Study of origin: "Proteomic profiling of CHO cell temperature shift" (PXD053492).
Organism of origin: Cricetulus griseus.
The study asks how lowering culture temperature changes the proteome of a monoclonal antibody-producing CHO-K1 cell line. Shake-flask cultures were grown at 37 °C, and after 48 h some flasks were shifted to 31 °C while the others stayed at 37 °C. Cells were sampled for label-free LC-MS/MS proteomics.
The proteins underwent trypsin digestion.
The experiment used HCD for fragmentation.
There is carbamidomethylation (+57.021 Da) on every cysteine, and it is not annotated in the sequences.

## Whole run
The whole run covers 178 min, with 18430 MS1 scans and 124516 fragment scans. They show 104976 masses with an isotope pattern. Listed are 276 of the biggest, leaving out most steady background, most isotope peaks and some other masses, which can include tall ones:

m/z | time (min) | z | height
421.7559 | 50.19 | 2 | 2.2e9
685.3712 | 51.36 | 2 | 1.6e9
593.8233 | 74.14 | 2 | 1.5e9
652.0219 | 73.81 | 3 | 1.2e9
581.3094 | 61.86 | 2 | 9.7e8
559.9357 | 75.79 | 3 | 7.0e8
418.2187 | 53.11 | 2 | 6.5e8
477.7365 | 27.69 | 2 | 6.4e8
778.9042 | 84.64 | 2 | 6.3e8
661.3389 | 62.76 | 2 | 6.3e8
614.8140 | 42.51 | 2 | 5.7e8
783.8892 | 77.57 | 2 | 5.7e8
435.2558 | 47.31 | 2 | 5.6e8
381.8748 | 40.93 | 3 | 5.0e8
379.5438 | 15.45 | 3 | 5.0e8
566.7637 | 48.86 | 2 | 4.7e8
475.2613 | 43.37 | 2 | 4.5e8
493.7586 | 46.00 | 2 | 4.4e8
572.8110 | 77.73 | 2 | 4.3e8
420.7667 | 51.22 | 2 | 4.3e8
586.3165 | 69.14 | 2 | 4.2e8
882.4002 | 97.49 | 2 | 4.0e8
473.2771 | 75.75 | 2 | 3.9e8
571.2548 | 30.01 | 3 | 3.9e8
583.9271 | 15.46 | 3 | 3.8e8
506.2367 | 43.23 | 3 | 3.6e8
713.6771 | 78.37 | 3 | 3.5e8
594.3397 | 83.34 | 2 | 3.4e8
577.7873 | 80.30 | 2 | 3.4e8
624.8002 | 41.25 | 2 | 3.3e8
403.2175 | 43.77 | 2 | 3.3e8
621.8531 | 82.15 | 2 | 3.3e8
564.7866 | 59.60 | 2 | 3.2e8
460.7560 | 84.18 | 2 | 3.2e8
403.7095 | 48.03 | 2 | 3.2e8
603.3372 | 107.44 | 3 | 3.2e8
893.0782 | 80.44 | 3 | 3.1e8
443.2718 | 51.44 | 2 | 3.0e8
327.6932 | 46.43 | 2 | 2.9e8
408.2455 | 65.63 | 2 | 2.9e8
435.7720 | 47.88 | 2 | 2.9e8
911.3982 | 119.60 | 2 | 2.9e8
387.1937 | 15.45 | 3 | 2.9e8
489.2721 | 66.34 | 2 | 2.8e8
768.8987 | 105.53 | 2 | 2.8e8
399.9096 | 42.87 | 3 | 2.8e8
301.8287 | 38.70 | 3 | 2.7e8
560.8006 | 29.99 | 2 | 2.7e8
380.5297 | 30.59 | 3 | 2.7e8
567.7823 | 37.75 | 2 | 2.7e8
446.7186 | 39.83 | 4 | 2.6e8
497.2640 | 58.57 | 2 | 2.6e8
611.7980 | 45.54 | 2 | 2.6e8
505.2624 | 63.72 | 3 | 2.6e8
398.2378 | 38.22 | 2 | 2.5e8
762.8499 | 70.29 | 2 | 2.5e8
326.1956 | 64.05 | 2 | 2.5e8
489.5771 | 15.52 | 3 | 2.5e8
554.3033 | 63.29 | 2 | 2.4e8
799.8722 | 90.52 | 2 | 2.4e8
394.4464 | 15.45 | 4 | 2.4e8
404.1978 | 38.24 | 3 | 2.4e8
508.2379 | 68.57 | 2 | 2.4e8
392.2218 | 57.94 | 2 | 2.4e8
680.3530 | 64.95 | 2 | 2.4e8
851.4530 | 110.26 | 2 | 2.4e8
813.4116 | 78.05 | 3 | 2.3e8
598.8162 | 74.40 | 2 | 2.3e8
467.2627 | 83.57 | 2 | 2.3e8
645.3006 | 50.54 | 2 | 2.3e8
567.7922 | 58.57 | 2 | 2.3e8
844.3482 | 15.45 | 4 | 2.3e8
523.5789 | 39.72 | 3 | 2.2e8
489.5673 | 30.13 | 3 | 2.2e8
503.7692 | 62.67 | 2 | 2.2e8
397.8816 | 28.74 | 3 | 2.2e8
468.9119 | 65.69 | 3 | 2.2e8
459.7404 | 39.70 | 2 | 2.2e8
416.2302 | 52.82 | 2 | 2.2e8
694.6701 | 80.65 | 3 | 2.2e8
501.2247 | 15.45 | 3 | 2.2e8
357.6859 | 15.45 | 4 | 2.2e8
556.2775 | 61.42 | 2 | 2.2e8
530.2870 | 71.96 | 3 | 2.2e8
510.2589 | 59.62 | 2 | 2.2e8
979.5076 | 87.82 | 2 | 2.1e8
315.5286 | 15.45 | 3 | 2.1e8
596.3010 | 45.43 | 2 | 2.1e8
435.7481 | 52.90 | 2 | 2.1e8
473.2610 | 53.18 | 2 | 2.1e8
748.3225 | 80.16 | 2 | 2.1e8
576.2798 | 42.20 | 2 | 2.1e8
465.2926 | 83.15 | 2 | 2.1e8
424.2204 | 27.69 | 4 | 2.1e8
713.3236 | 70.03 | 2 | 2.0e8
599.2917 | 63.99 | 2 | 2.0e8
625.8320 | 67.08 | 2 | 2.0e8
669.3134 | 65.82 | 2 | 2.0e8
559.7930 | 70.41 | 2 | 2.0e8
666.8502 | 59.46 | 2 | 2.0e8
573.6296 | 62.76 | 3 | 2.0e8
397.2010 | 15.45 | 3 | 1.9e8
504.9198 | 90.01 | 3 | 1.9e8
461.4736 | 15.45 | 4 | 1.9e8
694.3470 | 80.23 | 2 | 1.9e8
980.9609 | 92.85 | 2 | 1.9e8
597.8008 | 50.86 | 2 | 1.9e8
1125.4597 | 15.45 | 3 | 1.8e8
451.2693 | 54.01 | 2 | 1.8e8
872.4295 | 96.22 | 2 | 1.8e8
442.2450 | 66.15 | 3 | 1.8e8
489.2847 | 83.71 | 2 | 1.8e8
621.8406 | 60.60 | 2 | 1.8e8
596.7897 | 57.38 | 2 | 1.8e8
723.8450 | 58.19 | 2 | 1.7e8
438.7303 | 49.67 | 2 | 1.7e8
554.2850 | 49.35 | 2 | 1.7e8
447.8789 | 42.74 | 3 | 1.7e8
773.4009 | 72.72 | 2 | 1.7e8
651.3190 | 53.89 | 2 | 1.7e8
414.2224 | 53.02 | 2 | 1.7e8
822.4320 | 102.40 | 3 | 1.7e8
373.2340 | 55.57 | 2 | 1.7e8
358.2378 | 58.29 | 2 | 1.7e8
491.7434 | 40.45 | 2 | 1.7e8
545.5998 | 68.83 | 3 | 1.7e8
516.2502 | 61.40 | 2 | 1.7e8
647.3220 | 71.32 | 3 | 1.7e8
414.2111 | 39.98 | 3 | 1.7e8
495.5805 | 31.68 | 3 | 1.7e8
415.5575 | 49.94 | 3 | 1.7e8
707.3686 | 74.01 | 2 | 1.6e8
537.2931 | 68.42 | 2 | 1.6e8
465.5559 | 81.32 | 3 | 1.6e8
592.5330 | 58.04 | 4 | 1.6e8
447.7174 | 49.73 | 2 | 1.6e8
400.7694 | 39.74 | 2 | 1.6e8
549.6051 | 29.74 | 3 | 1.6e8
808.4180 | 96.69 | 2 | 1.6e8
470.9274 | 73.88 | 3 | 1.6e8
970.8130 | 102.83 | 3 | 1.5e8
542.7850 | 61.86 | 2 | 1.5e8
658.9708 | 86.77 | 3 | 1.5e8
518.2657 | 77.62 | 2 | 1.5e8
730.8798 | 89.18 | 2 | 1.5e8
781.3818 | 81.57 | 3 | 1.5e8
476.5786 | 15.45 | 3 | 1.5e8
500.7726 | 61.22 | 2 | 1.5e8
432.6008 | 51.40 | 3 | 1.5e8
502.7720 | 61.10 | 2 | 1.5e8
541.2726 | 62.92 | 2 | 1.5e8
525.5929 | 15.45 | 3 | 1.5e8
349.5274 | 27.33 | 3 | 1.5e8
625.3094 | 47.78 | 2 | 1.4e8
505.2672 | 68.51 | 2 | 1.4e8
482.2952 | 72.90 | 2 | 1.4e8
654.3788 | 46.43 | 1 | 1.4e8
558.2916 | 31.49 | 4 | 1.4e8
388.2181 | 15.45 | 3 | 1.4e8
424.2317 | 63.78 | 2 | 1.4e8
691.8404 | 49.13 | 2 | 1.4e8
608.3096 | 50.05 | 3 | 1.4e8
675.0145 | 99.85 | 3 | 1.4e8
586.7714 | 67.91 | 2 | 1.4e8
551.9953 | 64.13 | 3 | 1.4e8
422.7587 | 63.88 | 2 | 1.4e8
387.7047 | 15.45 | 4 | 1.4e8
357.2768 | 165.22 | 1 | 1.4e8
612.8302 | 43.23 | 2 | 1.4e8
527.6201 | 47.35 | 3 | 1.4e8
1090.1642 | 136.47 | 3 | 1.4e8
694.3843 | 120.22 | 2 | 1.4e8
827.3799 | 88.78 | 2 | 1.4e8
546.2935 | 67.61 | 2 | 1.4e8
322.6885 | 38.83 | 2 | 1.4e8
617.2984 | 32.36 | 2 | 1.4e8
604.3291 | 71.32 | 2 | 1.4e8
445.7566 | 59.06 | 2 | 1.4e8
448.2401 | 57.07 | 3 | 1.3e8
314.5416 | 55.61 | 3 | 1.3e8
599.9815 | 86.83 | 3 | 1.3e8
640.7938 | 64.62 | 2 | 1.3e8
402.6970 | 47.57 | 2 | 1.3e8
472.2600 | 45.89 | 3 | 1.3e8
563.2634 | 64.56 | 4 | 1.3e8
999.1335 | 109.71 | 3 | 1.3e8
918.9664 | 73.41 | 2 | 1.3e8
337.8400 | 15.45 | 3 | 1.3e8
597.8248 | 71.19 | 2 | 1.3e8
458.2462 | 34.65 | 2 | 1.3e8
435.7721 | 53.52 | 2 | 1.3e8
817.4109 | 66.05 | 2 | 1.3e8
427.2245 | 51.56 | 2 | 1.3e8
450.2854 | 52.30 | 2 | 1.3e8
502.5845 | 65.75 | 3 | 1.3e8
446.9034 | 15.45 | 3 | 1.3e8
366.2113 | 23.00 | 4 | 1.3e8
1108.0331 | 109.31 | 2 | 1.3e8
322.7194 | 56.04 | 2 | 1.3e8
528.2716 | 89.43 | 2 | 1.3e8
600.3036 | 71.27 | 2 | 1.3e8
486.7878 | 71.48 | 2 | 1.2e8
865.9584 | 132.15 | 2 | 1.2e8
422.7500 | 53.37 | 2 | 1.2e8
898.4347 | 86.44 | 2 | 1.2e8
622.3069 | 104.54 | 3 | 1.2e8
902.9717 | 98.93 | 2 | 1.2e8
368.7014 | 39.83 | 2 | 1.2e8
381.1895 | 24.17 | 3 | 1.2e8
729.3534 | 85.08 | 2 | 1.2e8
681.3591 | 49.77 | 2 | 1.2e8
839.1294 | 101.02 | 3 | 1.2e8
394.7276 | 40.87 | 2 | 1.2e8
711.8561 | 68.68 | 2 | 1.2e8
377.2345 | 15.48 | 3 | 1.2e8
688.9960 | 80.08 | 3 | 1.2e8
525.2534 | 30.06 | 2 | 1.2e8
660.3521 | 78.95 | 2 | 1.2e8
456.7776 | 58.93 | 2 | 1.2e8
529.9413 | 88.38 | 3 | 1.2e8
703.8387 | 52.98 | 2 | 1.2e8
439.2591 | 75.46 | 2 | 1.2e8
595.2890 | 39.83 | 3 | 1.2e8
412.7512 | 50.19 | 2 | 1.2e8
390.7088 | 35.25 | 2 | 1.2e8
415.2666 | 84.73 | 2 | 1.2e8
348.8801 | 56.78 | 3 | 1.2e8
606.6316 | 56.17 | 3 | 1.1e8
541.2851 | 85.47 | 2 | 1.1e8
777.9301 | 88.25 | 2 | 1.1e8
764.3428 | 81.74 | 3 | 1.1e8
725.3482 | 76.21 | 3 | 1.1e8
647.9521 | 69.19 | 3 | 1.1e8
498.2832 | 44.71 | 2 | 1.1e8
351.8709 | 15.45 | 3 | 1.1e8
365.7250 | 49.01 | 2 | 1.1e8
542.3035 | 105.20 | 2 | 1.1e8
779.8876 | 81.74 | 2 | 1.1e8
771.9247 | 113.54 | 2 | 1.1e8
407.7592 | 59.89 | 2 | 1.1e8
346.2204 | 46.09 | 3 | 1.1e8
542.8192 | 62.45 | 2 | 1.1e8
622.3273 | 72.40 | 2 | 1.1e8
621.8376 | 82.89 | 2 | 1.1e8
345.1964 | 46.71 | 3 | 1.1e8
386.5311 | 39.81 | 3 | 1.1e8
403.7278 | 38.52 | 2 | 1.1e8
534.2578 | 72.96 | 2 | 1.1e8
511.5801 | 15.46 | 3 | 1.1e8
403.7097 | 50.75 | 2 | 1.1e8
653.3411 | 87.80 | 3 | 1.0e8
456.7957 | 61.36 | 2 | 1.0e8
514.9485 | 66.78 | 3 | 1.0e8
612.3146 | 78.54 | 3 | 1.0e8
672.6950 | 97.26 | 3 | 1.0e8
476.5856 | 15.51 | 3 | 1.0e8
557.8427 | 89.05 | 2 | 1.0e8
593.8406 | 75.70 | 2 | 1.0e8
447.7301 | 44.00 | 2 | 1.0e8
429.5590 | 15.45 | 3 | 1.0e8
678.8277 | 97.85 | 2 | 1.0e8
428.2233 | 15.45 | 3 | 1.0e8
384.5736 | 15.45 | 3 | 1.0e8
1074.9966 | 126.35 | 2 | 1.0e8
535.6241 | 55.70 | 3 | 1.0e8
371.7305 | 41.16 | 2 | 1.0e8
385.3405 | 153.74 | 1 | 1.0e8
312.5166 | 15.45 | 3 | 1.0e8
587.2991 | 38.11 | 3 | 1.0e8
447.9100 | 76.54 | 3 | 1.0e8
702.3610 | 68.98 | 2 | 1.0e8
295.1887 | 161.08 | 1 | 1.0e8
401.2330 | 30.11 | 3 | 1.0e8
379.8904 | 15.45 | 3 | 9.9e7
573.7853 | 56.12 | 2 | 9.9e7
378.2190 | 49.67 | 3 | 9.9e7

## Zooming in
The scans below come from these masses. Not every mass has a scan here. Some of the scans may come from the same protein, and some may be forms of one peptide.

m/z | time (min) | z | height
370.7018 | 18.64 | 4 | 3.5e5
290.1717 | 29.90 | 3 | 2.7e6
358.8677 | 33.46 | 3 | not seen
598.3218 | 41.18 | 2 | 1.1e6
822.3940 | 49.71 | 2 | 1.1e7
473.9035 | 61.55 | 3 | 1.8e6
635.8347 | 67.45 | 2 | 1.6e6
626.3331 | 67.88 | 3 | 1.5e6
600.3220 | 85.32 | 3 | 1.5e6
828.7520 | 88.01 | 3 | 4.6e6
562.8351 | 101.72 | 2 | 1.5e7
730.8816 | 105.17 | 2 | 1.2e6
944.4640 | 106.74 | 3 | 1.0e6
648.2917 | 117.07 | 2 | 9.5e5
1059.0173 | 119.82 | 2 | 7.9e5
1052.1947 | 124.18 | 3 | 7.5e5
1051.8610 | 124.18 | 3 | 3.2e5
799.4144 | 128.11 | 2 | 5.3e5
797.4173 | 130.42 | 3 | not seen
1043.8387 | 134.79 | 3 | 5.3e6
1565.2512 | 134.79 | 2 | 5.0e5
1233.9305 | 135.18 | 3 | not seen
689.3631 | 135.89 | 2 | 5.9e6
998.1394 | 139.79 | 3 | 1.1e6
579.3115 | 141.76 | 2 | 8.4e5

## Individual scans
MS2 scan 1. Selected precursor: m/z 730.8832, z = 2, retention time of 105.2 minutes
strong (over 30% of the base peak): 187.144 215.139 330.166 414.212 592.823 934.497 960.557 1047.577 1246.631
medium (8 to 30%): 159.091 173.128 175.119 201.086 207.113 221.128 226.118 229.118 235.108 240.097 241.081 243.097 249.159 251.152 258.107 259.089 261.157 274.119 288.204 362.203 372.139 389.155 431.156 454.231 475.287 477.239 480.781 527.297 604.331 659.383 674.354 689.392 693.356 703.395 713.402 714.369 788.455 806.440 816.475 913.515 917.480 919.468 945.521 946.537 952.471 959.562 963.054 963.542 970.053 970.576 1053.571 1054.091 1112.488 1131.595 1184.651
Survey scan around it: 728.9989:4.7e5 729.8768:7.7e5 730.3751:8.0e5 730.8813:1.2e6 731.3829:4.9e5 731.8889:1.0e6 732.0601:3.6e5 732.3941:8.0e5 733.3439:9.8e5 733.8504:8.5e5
Match: TLDWEIVELTNK
Probability: 99%
From: Tight junction-associated protein 1 (H671_1g1526, A0A061IQH4)
Peak assignments:
159.091 → imm. W
187.144 → a2
215.139 → b2
261.157 → y2
330.166 → b3
362.203 → y3
431.156 → int(DWE)
475.287 → y4
604.331 → y5
703.395 → y6
816.475 → y7
945.521 → y8
1131.595 → y9
1246.631 → y10

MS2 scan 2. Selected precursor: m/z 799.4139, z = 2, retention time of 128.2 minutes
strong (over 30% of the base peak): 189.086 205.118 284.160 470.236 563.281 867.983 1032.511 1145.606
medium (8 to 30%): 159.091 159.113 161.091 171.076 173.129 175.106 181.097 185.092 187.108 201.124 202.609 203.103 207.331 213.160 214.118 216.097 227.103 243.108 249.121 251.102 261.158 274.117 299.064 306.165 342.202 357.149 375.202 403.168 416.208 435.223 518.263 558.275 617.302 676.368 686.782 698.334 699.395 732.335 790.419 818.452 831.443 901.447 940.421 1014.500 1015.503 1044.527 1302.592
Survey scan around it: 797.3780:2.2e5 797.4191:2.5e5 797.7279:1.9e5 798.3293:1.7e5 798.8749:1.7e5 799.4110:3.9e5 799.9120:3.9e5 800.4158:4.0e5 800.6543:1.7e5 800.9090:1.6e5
Match: TTVNFINQNLFTSV
Probability: 99%
From: BH3-interacting domain death agonist (Bid, G3HQ86)
Peak assignments:
161.091 → int(TS-CO)
171.076 → int(TS-H2O)
173.129 → int(TV-CO)
175.106 → a2
185.092 → b2-H2O
187.108 → y2-H2O
189.086 → int(TS)
201.124 → int(TV)
203.103 → b2
205.118 → y2
214.118 → int(VN)
243.108 → int(NQ)
249.121 → int(FT)
261.158 → int(FI)
284.160 → b3-H2O
306.165 → y3
357.149 → int(NQN)
375.202 → int(NFI)
416.208 → b4
435.223 → y4-H2O
470.236 → int(INQN)
563.281 → b5
676.368 → b6
790.419 → b7
901.447 → b8-NH3
1014.500 → b9-H2O
1015.503 → b9-NH3
1032.511 → b9
1145.606 → b10

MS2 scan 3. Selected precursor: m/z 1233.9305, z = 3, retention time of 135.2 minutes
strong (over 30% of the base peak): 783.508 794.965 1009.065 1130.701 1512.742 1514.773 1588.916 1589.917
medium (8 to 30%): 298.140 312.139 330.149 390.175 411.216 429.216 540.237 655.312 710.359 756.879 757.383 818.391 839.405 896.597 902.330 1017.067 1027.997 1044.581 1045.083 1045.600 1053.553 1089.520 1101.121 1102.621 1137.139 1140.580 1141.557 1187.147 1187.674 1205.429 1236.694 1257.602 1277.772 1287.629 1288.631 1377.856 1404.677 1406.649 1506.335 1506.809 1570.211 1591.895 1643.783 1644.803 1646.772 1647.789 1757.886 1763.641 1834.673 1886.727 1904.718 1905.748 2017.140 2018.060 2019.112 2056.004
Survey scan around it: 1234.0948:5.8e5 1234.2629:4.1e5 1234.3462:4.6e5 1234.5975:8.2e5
Match: NQFPPAYTGISEVNQPAELMPQFSTIEYMIQR
Probability: 90%
From: Protein transport protein SEC23 (Sec23b, A0A3L7HE66)
Peak assignments:
390.175 → b3
655.312 → b6
710.359 → y5
756.879 → y12(2+)
757.383 → y12(2+) iso1
818.391 → b7
839.405 → y6
1053.553 → y8
1089.520 → b10
1140.580 → y9
1287.629 → y10
1288.631 → y10 iso1
1404.677 → b13
1512.742 → y12
1643.783 → y13
1646.772 → b15

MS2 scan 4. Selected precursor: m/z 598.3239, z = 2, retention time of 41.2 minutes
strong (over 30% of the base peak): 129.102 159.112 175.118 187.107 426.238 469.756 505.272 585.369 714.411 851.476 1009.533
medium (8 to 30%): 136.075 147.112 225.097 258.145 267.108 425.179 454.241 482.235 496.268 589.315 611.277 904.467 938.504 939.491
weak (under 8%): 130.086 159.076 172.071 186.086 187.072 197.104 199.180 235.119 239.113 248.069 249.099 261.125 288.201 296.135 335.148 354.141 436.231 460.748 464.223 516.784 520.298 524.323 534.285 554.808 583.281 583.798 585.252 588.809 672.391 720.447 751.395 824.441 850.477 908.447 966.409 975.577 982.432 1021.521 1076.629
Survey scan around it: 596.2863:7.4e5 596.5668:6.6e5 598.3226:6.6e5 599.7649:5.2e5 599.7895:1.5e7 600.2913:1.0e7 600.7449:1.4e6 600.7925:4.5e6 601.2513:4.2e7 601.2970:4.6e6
Match: SVASHEPSLLR
Probability: 99%
From: BH3-interacting domain death agonist (Bid, G3HQ86)
Peak assignments:
159.076 → int(AS)
159.112 → a2
175.118 → y1
187.107 → b2
197.104 → int(SH-CO)
225.097 → int(SH)
239.113 → int(HE-CO)
249.099 → int(HE-H2O)
258.145 → b3
267.108 → int(HE)
288.201 → y2
296.135 → int(ASH)
354.141 → int(SHE)
425.179 → int(ASHE)
426.238 → y7(2+)
454.241 → a5
460.748 → y8-H2O(2+)
464.223 → b5-H2O
469.756 → y8(2+)
482.235 → b5
496.268 → y9-H2O(2+)
505.272 → y9(2+)
554.808 → y10(2+)
583.281 → a6
585.369 → y5
589.315 → prec-H2O(2+)
611.277 → b6
714.411 → y6
851.476 → y7
908.447 → b9
938.504 → y8
1009.533 → y9
1021.521 → b10

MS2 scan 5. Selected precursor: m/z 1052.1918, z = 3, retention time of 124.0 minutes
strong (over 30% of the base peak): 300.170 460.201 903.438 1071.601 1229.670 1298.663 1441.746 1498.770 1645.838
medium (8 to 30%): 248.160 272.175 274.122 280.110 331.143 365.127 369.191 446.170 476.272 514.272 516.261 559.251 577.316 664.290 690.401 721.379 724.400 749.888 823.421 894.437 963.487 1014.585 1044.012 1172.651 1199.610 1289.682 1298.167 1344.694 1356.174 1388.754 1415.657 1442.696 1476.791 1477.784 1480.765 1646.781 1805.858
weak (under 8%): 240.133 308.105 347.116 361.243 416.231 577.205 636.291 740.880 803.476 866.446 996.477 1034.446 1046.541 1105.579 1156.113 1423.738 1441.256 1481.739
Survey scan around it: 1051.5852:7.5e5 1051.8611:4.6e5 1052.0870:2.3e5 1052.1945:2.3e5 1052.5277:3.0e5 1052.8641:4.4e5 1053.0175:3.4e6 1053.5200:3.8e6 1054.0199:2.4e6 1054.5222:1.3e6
Match: ICGLDPTSTLGIYFEVVN(deam)QHNAPIPQGGR
Probability: 50%
Competing matches: ICGLDPTSTLGIYFEVVNQ(deam)HNAPIPQGGR (20%); something else (30%)
These differ only in where the modification sits.
From: Protein transport protein SEC23 (Sec23b, A0A3L7HE66), if the peptide is right
Peak assignments (top candidate):
274.122 → b2
331.143 → b3
514.272 → y5
559.251 → b5
724.400 → y7
1046.541 → y10
1105.579 → y20(2+)
1156.113 → y21(2+)
1199.610 → y22(2+)
1289.682 → y24-H2O(2+)
1298.663 → y24(2+)
1356.174 → y25(2+)
1441.256 → y27(2+)
1481.739 → b28-H2O(2+)

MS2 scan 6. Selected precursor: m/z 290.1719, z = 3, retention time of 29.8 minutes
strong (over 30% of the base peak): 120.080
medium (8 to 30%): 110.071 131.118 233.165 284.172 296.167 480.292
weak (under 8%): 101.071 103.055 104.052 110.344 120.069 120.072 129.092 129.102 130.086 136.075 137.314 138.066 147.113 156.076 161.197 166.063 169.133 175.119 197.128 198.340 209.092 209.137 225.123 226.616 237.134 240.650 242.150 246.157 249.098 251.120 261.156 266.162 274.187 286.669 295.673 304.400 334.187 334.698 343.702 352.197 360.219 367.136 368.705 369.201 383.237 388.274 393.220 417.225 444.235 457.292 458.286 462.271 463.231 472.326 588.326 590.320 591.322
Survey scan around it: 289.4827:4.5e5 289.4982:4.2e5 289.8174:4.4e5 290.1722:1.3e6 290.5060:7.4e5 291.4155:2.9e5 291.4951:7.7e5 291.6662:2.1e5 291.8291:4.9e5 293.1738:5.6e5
Match: FLQPVHK
Probability: 95%
From: Protein transport protein SEC23 (Sec23b, A0A3L7HE66)
Peak assignments:
101.071 → imm. Q
110.071 → imm. H
120.080 → imm. F
129.102 → y1-H2O
130.086 → y1-NH3
147.113 → y1
169.133 → int(PV-CO)
197.128 → int(PV)
233.165 → a2
237.134 → int(VH)
240.650 → y4(2+)
242.150 → int(LQ)
261.156 → b2
266.162 → y2-H2O
284.172 → y2
296.167 → y5-NH3(2+)
334.187 → int(PVH)
383.237 → y3
480.292 → y4
591.322 → y5-NH3

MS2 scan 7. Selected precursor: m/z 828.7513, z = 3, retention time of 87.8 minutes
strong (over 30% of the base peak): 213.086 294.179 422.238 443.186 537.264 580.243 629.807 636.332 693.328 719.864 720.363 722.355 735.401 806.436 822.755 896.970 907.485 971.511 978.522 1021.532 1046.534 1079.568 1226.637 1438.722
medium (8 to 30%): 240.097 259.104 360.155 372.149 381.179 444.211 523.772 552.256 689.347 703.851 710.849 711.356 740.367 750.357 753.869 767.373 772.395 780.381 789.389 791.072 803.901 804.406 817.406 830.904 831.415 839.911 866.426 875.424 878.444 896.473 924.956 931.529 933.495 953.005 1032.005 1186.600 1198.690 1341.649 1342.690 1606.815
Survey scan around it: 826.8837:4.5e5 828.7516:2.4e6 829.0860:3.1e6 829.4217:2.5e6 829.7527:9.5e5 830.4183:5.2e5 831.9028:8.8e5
Match: (ac)-ASGNAHIGKPAPDFTATAVVDGAFK
Probability: 99%
From: Peroxiredoxin-2 (PRDX2, Q8K3U7)
Peak assignments:
213.086 → int(PD)
240.097 → b3-H2O
259.104 → int(SGN)
294.179 → y2
360.155 → int(PDF)
372.149 → b4
422.238 → y4
443.186 → b5
523.772 → b11(2+)
537.264 → y5
580.243 → b6
629.807 → b13(2+)
636.332 → y6
693.328 → b7
710.849 → y14-H2O(2+)
711.356 → y14-NH3(2+)
719.864 → y14(2+)
720.363 → y14(2+) iso1
722.355 → a8
735.401 → y7
750.357 → b8
753.869 → b15(2+)
780.381 → b16-H2O(2+)
789.389 → b16(2+)
791.072 → y24(3+)
803.901 → y16(2+)
804.406 → y16(2+) iso1
806.436 → y8
822.755 → prec-H2O(3+)
830.904 → b17-H2O(2+)
839.911 → b17(2+)
866.426 → b18-H2O(2+)
875.424 → b18(2+)
878.444 → b9
896.473 → y18(2+)
896.970 → y18(2+) iso1
907.485 → y9
924.956 → b19(2+)
953.005 → y19(2+)
978.522 → y10
1021.532 → y20(2+)
1032.005 → b21(2+)
1046.534 → b11
1079.568 → y11
1226.637 → y12
1341.649 → y13
1438.722 → y14
1606.815 → y16

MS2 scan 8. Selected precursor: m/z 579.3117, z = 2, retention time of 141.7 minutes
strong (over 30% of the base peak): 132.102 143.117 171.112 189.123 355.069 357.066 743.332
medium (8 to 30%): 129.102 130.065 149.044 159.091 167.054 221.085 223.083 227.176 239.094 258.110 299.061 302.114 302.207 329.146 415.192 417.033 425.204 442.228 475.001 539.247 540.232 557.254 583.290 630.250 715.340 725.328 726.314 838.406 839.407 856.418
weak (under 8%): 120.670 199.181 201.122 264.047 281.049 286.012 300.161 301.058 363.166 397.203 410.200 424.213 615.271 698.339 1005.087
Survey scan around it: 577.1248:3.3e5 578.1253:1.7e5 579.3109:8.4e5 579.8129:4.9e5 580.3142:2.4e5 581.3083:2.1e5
Match: QEAIDWLLGL
Probability: 99%
From: RNA transcription, translation and transport factor protein (Rtraf, A0A061IJD8)
Peak assignments:
132.102 → y1
159.091 → imm. W
171.112 → y2-H2O
189.123 → y2
199.181 → int(LL-CO)
227.176 → int(LL)
258.110 → b2
302.114 → int(DW)
302.207 → y3
329.146 → b3
424.213 → b4-H2O
425.204 → b4-NH3
442.228 → b4
539.247 → b5-H2O
540.232 → b5-NH3
557.254 → b5
715.340 → a6
725.328 → b6-H2O
726.314 → b6-NH3
743.332 → b6
838.406 → b7-H2O
856.418 → b7

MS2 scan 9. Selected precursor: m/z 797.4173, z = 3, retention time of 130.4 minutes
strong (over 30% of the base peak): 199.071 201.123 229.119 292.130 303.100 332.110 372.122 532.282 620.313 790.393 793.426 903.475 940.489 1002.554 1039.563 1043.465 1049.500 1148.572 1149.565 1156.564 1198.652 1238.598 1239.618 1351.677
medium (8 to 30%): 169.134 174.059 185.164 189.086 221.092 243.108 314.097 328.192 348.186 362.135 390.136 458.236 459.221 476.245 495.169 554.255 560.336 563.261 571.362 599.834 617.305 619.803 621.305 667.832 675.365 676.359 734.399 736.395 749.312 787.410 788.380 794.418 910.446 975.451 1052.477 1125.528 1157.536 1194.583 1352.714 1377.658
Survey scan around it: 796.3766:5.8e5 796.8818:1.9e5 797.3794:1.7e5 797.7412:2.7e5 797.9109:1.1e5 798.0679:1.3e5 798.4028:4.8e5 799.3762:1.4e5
Match: GSGLDTEHITNLLVFGFLQNSK
Probability: 90%
From: BH3-interacting domain death agonist (Bid, G3HQ86)
Peak assignments:
348.186 → y3
458.236 → y4-H2O
459.221 → y4-NH3
476.245 → y4
554.255 → b11-H2O(2+)
563.261 → b11(2+)
619.803 → b12(2+)
667.832 → b13-NH3(2+)
676.359 → b13(2+)
736.395 → y6
793.426 → y7
940.489 → y8
1039.563 → y9
1125.528 → b11
1238.598 → b12
1351.677 → b13

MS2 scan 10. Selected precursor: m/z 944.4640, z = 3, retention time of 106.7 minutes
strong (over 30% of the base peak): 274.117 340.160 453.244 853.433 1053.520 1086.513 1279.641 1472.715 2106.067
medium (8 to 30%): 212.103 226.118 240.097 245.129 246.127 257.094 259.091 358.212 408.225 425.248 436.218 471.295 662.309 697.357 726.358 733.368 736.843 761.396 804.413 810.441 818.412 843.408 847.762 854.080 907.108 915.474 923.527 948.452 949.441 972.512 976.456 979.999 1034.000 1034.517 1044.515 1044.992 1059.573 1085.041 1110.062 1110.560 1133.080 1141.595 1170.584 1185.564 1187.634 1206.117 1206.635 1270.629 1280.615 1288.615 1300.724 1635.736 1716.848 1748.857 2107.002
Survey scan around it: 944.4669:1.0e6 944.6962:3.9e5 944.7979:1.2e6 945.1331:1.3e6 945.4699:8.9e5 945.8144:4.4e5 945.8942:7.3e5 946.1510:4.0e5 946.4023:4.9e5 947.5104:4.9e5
Match: LCPGGQLPFLLYGTEVHTDTNKIEE
Probability: 90%
From: Chloride intracellular channel protein (Clic1, A0A9J7HCK9)
Peak assignments:
212.103 → int(PGG)
246.127 → a2
259.091 → y2-H2O
274.117 → b2
340.160 → int(PGGQ)
358.212 → int(LPF)
453.244 → int(PGGQL)
471.295 → int(LPFL)
726.358 → b7
733.368 → y6
736.843 → y13(2+)
853.433 → y23(3+)
949.441 → y8
1044.515 → y18-H2O(2+)
1044.992 → y18-NH3(2+)
1053.520 → y18(2+)
1086.513 → y9
1110.062 → y19(2+)
1110.560 → y19(2+) iso1
1185.564 → y10
1270.629 → y23-H2O(2+)
1279.641 → y23(2+)
1472.715 → y13
1635.736 → y14
1748.857 → y15
2106.067 → y18

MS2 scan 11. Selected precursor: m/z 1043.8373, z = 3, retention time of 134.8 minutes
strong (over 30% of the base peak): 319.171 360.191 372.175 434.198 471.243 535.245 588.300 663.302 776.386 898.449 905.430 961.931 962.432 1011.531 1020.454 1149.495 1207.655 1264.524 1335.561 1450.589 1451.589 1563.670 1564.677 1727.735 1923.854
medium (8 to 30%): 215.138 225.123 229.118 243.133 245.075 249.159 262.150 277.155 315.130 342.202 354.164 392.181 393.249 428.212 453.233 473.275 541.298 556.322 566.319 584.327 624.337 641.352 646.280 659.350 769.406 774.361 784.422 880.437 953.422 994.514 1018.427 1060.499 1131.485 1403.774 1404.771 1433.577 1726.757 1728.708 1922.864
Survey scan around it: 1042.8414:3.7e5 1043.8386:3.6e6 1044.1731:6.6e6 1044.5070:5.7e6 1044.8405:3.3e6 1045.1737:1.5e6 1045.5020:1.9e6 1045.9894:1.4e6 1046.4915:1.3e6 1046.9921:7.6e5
Match: ELEVLGQELPVPVYLDADEDELQTDGSR
Probability: 99%
From: BH3-interacting domain death agonist (Bid, G3HQ86)
Peak assignments:
215.138 → a2
225.123 → b2-H2O
229.118 → int(EV)
243.133 → b2
245.075 → int(DE)
249.159 → int(YL-CO)
262.150 → y2
277.155 → int(YL)
315.130 → int(GQE)
319.171 → y3
342.202 → int(LEV)
354.164 → b3-H2O
360.191 → int(PVY)
372.175 → b3
392.181 → int(YLD)
393.249 → int(PVPV)
428.212 → int(LGQE)
434.198 → y4
453.233 → b4-H2O
471.243 → b4
473.275 → int(PVYL)
535.245 → y5
566.319 → b5-H2O
584.327 → b5
588.300 → int(PVYLD)
641.352 → b6
646.280 → y6-NH3
663.302 → y6
769.406 → b7
776.386 → y7
880.437 → b8-H2O
898.449 → b8
905.430 → y8
953.422 → y17-NH3(2+)
961.931 → y17(2+)
962.432 → y17(2+) iso1
994.514 → b9-NH3
1011.531 → b9
1020.454 → y9
1131.485 → y10-H2O
1149.495 → y10
1207.655 → b11
1264.524 → y11
1335.561 → y12
1403.774 → b13
1404.771 → b13 iso1
1450.589 → y13
1451.589 → y13 iso1
1563.670 → y14
1564.677 → y14 iso1
1922.864 → y17
1923.854 → y17 iso1

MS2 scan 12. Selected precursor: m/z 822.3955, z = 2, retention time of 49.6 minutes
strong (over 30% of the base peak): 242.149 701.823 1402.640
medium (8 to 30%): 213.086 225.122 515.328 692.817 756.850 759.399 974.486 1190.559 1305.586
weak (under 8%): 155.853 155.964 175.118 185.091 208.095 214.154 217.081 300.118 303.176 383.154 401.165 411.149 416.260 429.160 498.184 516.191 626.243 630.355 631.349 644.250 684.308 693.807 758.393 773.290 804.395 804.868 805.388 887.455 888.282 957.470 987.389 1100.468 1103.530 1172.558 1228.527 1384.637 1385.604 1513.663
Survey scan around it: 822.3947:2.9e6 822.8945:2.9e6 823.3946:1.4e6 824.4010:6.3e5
Match: IQPDSESQEDVIQR
Probability: 99%
From: BH3-interacting domain death agonist (Bid, G3HQ86)
Peak assignments:
175.118 → y1
185.091 → int(PD-CO)
213.086 → int(PD)
214.154 → a2
217.081 → int(SE)
225.122 → b2-NH3
242.149 → b2
300.118 → int(PDS)
303.176 → y2
416.260 → y3
429.160 → int(PDSE)
515.328 → y4
516.191 → int(PDSES)
630.355 → y5
644.250 → int(PDSESQ)
692.817 → y12-H2O(2+)
701.823 → y12(2+)
756.850 → y13-H2O(2+)
759.399 → y6
887.455 → y7
974.486 → y8
1103.530 → y9
1172.558 → y10-H2O
1190.559 → y10
1228.527 → b11
1305.586 → y11
1384.637 → y12-H2O
1385.604 → y12-NH3
1402.640 → y12
1513.663 → y13-NH3

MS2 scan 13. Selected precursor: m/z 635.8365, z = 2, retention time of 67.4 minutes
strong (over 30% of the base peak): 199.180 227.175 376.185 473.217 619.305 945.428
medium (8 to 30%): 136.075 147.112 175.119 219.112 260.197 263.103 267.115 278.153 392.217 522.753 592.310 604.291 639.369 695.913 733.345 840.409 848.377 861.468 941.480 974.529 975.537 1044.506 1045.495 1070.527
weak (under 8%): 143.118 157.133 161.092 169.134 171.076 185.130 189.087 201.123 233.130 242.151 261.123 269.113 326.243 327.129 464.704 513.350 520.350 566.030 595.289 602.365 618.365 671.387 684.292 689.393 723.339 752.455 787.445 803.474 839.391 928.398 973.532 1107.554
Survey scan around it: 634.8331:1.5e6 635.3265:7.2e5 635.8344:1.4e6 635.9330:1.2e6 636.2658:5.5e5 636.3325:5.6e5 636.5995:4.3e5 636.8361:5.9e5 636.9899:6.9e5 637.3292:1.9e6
Match: LIVPDNPPYDK
Probability: 99%
From: E2 ubiquitin-conjugating enzyme (Ube2l3, A0A061I4L2)
Peak assignments:
136.075 → imm. Y
147.112 → y1
199.180 → a2
227.175 → b2
233.130 → int(PY-CO)
261.123 → int(PY)
326.243 → b3
327.129 → int(PDN)
464.704 → y8-NH3(2+)
473.217 → y8(2+)
522.753 → y9(2+)
619.305 → y5
684.292 → int(PDNPPY)
733.345 → y6
848.377 → y7
928.398 → y8-NH3
945.428 → y8
1044.506 → y9

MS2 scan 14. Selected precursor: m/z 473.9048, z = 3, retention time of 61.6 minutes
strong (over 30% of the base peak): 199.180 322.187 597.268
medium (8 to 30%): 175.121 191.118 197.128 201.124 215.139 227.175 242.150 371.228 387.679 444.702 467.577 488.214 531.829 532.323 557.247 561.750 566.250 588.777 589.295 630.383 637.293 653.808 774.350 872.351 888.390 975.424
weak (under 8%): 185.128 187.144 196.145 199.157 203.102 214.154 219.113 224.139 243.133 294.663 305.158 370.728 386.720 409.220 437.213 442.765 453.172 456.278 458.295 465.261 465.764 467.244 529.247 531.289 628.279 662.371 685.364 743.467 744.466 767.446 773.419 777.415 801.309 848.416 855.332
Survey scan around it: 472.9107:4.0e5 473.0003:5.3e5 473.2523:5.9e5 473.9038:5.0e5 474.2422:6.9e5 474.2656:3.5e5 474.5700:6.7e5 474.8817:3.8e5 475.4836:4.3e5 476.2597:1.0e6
Match: IIAFSNHAEDFR
Probability: 99%
From: Peroxiredoxin-2 (PRDX2, Q8K3U7)
Peak assignments:
175.121 → y1
185.128 → int(IA)
199.180 → a2
219.113 → y3(2+)
227.175 → b2
305.158 → y2-NH3
322.187 → y2
387.679 → y6(2+)
437.213 → y3
444.702 → y7(2+)
453.172 → int(HAED)
488.214 → y8(2+)
561.750 → y9(2+)
566.250 → y4
597.268 → y10(2+)
637.293 → y5
653.808 → y11(2+)
774.350 → y6
888.390 → y7
975.424 → y8

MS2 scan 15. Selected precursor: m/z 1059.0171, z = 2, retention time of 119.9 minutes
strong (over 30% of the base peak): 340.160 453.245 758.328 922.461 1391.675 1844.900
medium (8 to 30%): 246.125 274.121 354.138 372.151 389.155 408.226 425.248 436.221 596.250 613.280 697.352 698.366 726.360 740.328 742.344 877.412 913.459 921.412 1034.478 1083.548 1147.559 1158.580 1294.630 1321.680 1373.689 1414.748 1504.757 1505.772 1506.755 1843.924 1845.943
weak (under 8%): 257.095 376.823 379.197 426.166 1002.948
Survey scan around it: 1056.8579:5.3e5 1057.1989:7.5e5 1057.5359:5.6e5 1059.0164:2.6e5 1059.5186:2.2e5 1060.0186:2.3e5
Compared with scan 10, the neutral mass is about 714.35 Da lighter. The peaks in common include scan 10's b2 and b7. Moved by the same mass, divided by the ion's charge: scan 10's y23(2+) to 922.461 (y17(2+) here).
Match: LCPGGQLPFLLYGTEVHTD
Probability: 99%
From: Chloride intracellular channel protein (Clic1, A0A9J7HCK9)
Peak assignments:
246.125 → a2
274.121 → b2
340.160 → int(PGGQ)
354.138 → y3-H2O
372.151 → y3
453.245 → int(PGGQL)
596.250 → b6-NH3
613.280 → b6
698.366 → a7
726.360 → b7
740.328 → y7-H2O
758.328 → y7
913.459 → y17-H2O(2+)
922.461 → y17(2+)
1034.478 → y9
1147.559 → y10
1294.630 → y11
1391.675 → y12
1504.757 → y13
1505.772 → y13 iso1
1843.924 → y17

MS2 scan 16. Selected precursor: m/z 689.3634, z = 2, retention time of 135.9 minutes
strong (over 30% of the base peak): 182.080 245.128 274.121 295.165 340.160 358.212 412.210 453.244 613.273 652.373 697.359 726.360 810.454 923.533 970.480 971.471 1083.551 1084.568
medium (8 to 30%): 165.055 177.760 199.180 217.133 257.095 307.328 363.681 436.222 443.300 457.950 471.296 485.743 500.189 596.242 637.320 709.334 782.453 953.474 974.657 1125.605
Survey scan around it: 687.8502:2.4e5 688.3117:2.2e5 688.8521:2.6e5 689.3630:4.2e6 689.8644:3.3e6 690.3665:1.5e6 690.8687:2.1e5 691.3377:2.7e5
Compared with scan 15, the neutral mass is about 739.31 Da lighter. Recurring here: scan 15's b2, b6 and b7. Shifted by that mass: that scan's y9 to 295.165 (y2 here), y12 to 652.373 (y5 here).
Match: LCPGGQLPFLLY
Probability: 99%
From: Chloride intracellular channel protein (Clic1, A0A9J7HCK9)
Peak assignments:
182.080 → y1
217.133 → int(PF-CO)
245.128 → int(PF)
274.121 → b2
295.165 → y2
340.160 → int(PGGQ)
358.212 → int(LPF)
453.244 → int(PGGQL)
471.296 → int(LPFL)
596.242 → b6-NH3
613.273 → b6
652.373 → y5
709.334 → b7-NH3
726.360 → b7
970.480 → b9
1083.551 → b10

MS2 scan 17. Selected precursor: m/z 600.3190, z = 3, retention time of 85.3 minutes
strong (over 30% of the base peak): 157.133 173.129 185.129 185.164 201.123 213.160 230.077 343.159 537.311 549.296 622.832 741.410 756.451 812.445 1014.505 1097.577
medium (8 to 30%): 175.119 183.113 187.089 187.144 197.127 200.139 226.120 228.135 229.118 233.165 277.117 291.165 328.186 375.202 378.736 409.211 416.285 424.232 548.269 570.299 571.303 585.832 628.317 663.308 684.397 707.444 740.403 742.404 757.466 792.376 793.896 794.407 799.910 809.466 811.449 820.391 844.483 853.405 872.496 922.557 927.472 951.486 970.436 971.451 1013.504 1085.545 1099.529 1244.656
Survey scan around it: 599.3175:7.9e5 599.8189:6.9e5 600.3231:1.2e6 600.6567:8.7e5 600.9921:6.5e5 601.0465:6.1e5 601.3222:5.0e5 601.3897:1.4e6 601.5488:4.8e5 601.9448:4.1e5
Match: LVDNIFPEDPKDGLVK
Probability: 90%
From: Protein EFR3 homolog A (LOC103158858, A0A9J7K9S2)
Peak assignments:
185.164 → a2
213.160 → b2
328.186 → b3
343.159 → int(DNI)
375.202 → int(NIF)
378.736 → y7(2+)
416.285 → y4
537.311 → b5-H2O
549.296 → y10(2+)
622.832 → y11(2+)
756.451 → y7
793.896 → y14(2+)
1097.577 → y10
1244.656 → y11
Likely also present: LASDAGIFFTR (2+, m/z 599.31): y1 175.119, b2 185.129, y4 570.299, y6 740.403, y7 811.449, y9 1013.504

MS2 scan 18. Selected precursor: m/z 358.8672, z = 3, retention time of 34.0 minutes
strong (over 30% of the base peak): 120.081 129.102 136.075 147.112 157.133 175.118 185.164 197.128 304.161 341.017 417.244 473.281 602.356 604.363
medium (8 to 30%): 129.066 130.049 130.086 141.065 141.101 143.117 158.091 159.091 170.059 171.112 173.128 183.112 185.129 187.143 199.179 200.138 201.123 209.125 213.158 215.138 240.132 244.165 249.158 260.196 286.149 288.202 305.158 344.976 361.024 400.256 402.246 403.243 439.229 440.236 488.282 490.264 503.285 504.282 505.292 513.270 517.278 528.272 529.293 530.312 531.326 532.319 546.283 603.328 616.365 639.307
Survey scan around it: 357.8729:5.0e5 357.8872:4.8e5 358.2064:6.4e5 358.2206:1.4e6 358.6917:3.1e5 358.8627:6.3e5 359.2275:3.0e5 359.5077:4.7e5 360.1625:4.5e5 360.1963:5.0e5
Match: TVDLVELER picked at isotope +1
Probability: 70%
Competing matches: something else (30%)
From: Mitochondrial-processing peptidase subunit alpha (Pmpca, A0A8C2QE55), if the peptide is right
Peak assignments:
158.091 → y1-NH3
173.128 → a2
175.118 → y1
183.112 → b2-H2O
201.123 → b2
209.125 → y3(2+)
286.149 → y2-H2O
304.161 → y2
417.244 → y3
528.272 → y4-H2O
546.283 → y4

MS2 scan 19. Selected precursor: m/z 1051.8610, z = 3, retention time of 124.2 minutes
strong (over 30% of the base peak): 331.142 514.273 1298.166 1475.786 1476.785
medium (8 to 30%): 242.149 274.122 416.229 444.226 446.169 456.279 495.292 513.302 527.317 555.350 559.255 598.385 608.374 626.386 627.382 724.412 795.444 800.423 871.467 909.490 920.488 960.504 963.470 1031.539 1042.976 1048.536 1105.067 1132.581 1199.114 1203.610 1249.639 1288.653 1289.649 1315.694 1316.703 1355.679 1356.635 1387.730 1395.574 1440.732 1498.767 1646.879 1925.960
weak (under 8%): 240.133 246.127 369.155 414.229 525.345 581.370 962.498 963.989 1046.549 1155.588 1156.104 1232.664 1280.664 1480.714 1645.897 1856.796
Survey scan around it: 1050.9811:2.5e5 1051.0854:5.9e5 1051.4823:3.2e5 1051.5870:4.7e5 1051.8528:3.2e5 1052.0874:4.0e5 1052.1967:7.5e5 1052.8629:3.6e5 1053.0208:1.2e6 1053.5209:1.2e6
Match: ICGLDPTSTLGIYFEVVNQHNAPIPQGGR
Probability: 99%
From: Protein transport protein SEC23 (Sec23b, A0A3L7HE66)
Peak assignments:
246.127 → a2
274.122 → b2
331.142 → b3
416.229 → a4
444.226 → b4
446.169 → int(CGLD)
514.273 → y5
559.255 → b5
724.412 → y7
795.444 → y8
909.490 → y9
1046.549 → y10
1048.536 → y19(2+)
1105.067 → y20(2+)
1155.588 → y21(2+)
1199.114 → y22(2+)
1249.639 → y23(2+)
1288.653 → y12
1289.649 → y24-NH3(2+)
1298.166 → y24(2+)
1355.679 → y25(2+)
1387.730 → y13
1440.732 → y27(2+)
1925.960 → y17

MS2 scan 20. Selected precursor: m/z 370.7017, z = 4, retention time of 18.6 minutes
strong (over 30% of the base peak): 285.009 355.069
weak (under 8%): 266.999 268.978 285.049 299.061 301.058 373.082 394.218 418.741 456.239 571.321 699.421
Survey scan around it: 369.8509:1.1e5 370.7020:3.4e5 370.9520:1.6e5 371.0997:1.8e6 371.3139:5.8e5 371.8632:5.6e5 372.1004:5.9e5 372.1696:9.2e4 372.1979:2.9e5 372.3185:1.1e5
Match: LADKTDHKGELPR
Probability: 90%
From: RWD domain containing 4A (Rwdd4, A0A8C2MMU0)
Peak assignments:
394.218 → y10(3+)
418.741 → y7(2+)
456.239 → y12(3+)
571.321 → y5
699.421 → y6

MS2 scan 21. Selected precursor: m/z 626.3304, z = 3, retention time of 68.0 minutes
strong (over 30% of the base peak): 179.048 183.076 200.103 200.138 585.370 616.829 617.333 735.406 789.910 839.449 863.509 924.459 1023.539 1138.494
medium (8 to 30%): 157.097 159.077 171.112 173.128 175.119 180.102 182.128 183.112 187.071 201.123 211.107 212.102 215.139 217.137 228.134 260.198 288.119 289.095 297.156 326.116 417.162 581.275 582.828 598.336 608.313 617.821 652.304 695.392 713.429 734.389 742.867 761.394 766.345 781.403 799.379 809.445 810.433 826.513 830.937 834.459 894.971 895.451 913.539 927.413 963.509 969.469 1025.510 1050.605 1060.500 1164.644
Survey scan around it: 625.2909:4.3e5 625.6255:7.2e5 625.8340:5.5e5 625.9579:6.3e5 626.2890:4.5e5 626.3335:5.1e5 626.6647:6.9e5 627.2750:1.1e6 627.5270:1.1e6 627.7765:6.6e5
Match: AQVGDELNHSIQPTLVR
Probability: 99%
From: BH3-interacting domain death agonist (Bid, G3HQ86)
Peak assignments:
175.119 → y1
183.076 → b2-NH3
200.103 → b2
582.828 → y10(2+)
585.370 → y5
713.429 → y6
781.403 → y14-NH3(2+)
789.910 → y14(2+)
826.513 → y7
830.937 → y15-NH3(2+)
839.449 → y15(2+)
894.971 → y16-NH3(2+)
913.539 → y8
1050.605 → y9
1164.644 → y10

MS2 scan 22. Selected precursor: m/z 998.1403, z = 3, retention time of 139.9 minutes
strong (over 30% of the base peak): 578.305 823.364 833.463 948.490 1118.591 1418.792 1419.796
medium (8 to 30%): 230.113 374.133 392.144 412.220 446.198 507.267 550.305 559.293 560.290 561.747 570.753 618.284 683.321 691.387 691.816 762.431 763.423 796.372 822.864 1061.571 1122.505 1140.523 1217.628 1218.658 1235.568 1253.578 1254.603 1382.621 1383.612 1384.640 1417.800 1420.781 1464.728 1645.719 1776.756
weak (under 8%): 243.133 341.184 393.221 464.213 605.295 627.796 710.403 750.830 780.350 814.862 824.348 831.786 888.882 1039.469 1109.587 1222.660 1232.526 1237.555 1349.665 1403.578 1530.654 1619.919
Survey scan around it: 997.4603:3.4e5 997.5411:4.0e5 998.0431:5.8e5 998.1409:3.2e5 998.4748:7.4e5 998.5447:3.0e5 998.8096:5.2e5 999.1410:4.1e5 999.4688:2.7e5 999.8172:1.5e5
Match: VDVVHMDENTLEFDMVGIDAAIANAFR
Probability: 99%
From: DNA-directed RNA polymerases I and III subunit RPAC1 (Polr1c, A0A061IQH8)
Peak assignments:
243.133 → int(LE)
374.133 → int(EFD-H2O)
392.144 → int(EFD)
393.221 → y3
507.267 → y4
550.305 → b5
561.747 → b10-H2O(2+)
570.753 → b10(2+)
578.305 → y5
618.284 → b11-H2O(2+)
691.387 → y6
691.816 → b12(2+)
762.431 → y7
796.372 → b7
822.864 → b14(2+)
833.463 → y8
948.490 → y9
1061.571 → y10
1118.591 → y11
1235.568 → b11-H2O
1253.578 → b11
1382.621 → b12

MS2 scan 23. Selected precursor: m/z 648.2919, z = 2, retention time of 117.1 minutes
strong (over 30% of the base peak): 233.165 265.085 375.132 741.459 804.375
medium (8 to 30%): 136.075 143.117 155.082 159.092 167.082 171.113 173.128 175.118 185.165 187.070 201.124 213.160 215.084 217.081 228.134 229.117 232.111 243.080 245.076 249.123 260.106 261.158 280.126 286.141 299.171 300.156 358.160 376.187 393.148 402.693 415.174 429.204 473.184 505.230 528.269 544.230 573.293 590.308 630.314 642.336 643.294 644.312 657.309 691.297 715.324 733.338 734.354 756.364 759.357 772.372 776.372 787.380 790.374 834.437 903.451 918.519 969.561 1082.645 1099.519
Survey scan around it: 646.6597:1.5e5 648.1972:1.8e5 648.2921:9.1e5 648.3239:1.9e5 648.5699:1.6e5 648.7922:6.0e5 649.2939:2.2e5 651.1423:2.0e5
Match: FLDELDAVQMD
Probability: 99%
From: DNA-directed RNA polymerases I and III subunit RPAC1 (Polr1c, A0A061IQH8)
Peak assignments:
233.165 → a2
261.158 → b2
265.085 → y2
286.141 → int(DAV)
299.171 → int(AVQ)
300.156 → int(LDA)
358.160 → int(LDE)
375.132 → y3-H2O
376.187 → b3
393.148 → y3
473.184 → int(DELD)
505.230 → b4
715.324 → b6-H2O
733.338 → b6
804.375 → b7
903.451 → b8

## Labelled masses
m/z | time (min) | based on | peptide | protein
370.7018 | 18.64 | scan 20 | LADKTDHKGELPR | Rwdd4
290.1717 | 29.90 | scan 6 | FLQPVHK | Sec23b
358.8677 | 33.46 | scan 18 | TVDLVELER picked at isotope +1 (uncertain) | Pmpca, if the peptide is right
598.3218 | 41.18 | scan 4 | SVASHEPSLLR | Bid
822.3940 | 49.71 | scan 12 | IQPDSESQEDVIQR | Bid
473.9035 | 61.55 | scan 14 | IIAFSNHAEDFR | PRDX2
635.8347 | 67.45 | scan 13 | LIVPDNPPYDK | Ube2l3
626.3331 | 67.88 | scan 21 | AQVGDELNHSIQPTLVR | Bid
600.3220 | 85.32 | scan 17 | LVDNIFPEDPKDGLVK | Protein EFR3 homolog A (A0A9J7K9S2)
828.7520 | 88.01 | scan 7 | (ac)-ASGNAHIGKPAPDFTATAVVDGAFK | PRDX2
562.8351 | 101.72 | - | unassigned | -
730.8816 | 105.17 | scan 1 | TLDWEIVELTNK | Tight junction-associated protein 1 (A0A061IQH4)
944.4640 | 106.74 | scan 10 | LCPGGQLPFLLYGTEVHTDTNKIEE | Clic1
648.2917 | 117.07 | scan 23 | FLDELDAVQMD | Polr1c
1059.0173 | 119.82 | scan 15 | LCPGGQLPFLLYGTEVHTD | Clic1
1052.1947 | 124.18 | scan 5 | ICGLDPTSTLGIYFEVVN(deam)QHNAPIPQGGR (only a guess) | Sec23b, if the peptide is right
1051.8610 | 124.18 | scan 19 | ICGLDPTSTLGIYFEVVNQHNAPIPQGGR | Sec23b
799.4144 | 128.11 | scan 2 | TTVNFINQNLFTSV | Bid
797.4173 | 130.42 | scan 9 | GSGLDTEHITNLLVFGFLQNSK | Bid
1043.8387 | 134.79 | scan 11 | ELEVLGQELPVPVYLDADEDELQTDGSR | Bid
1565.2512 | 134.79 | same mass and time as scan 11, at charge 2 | ELEVLGQELPVPVYLDADEDELQTDGSR | Bid
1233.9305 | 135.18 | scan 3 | NQFPPAYTGISEVNQPAELMPQFSTIEYMIQR | Sec23b
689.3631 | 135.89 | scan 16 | LCPGGQLPFLLY | Clic1
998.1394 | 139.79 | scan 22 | VDVVHMDENTLEFDMVGIDAAIANAFR | Polr1c
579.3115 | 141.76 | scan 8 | QEAIDWLLGL | Rtraf

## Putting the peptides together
- Scans 2, 4, 9, 11, 12 and 21: 6 peptides of BH3-interacting domain death agonist (Bid, G3HQ86). These scans cover residues 8-29, 35-62, 71-84, 90-106, 157-167 and 172-185 of its 194 residues.
- Scans 3, 6 and 19: 3 peptides of Protein transport protein SEC23 (Sec23b, A0A3L7HE66). These scans cover residues 92-123, 231-237 and 450-478 of its 767 residues. Scan 5 may belong here too.
- Scans 7 and 14: 2 peptides of Peroxiredoxin-2 (PRDX2, Q8K3U7). These scans cover residues 2-26 and 55-66 of its 198 residues.
- Scans 10, 15 and 16: 3 peptides of Chloride intracellular channel protein (Clic1, A0A9J7HCK9). These scans cover residues 58-82 of its 252 residues.
- Scans 22 and 23: 2 peptides of DNA-directed RNA polymerases I and III subunit RPAC1 (Polr1c, A0A061IQH8). These scans cover residues 51-77 and 336-346 of its 346 residues.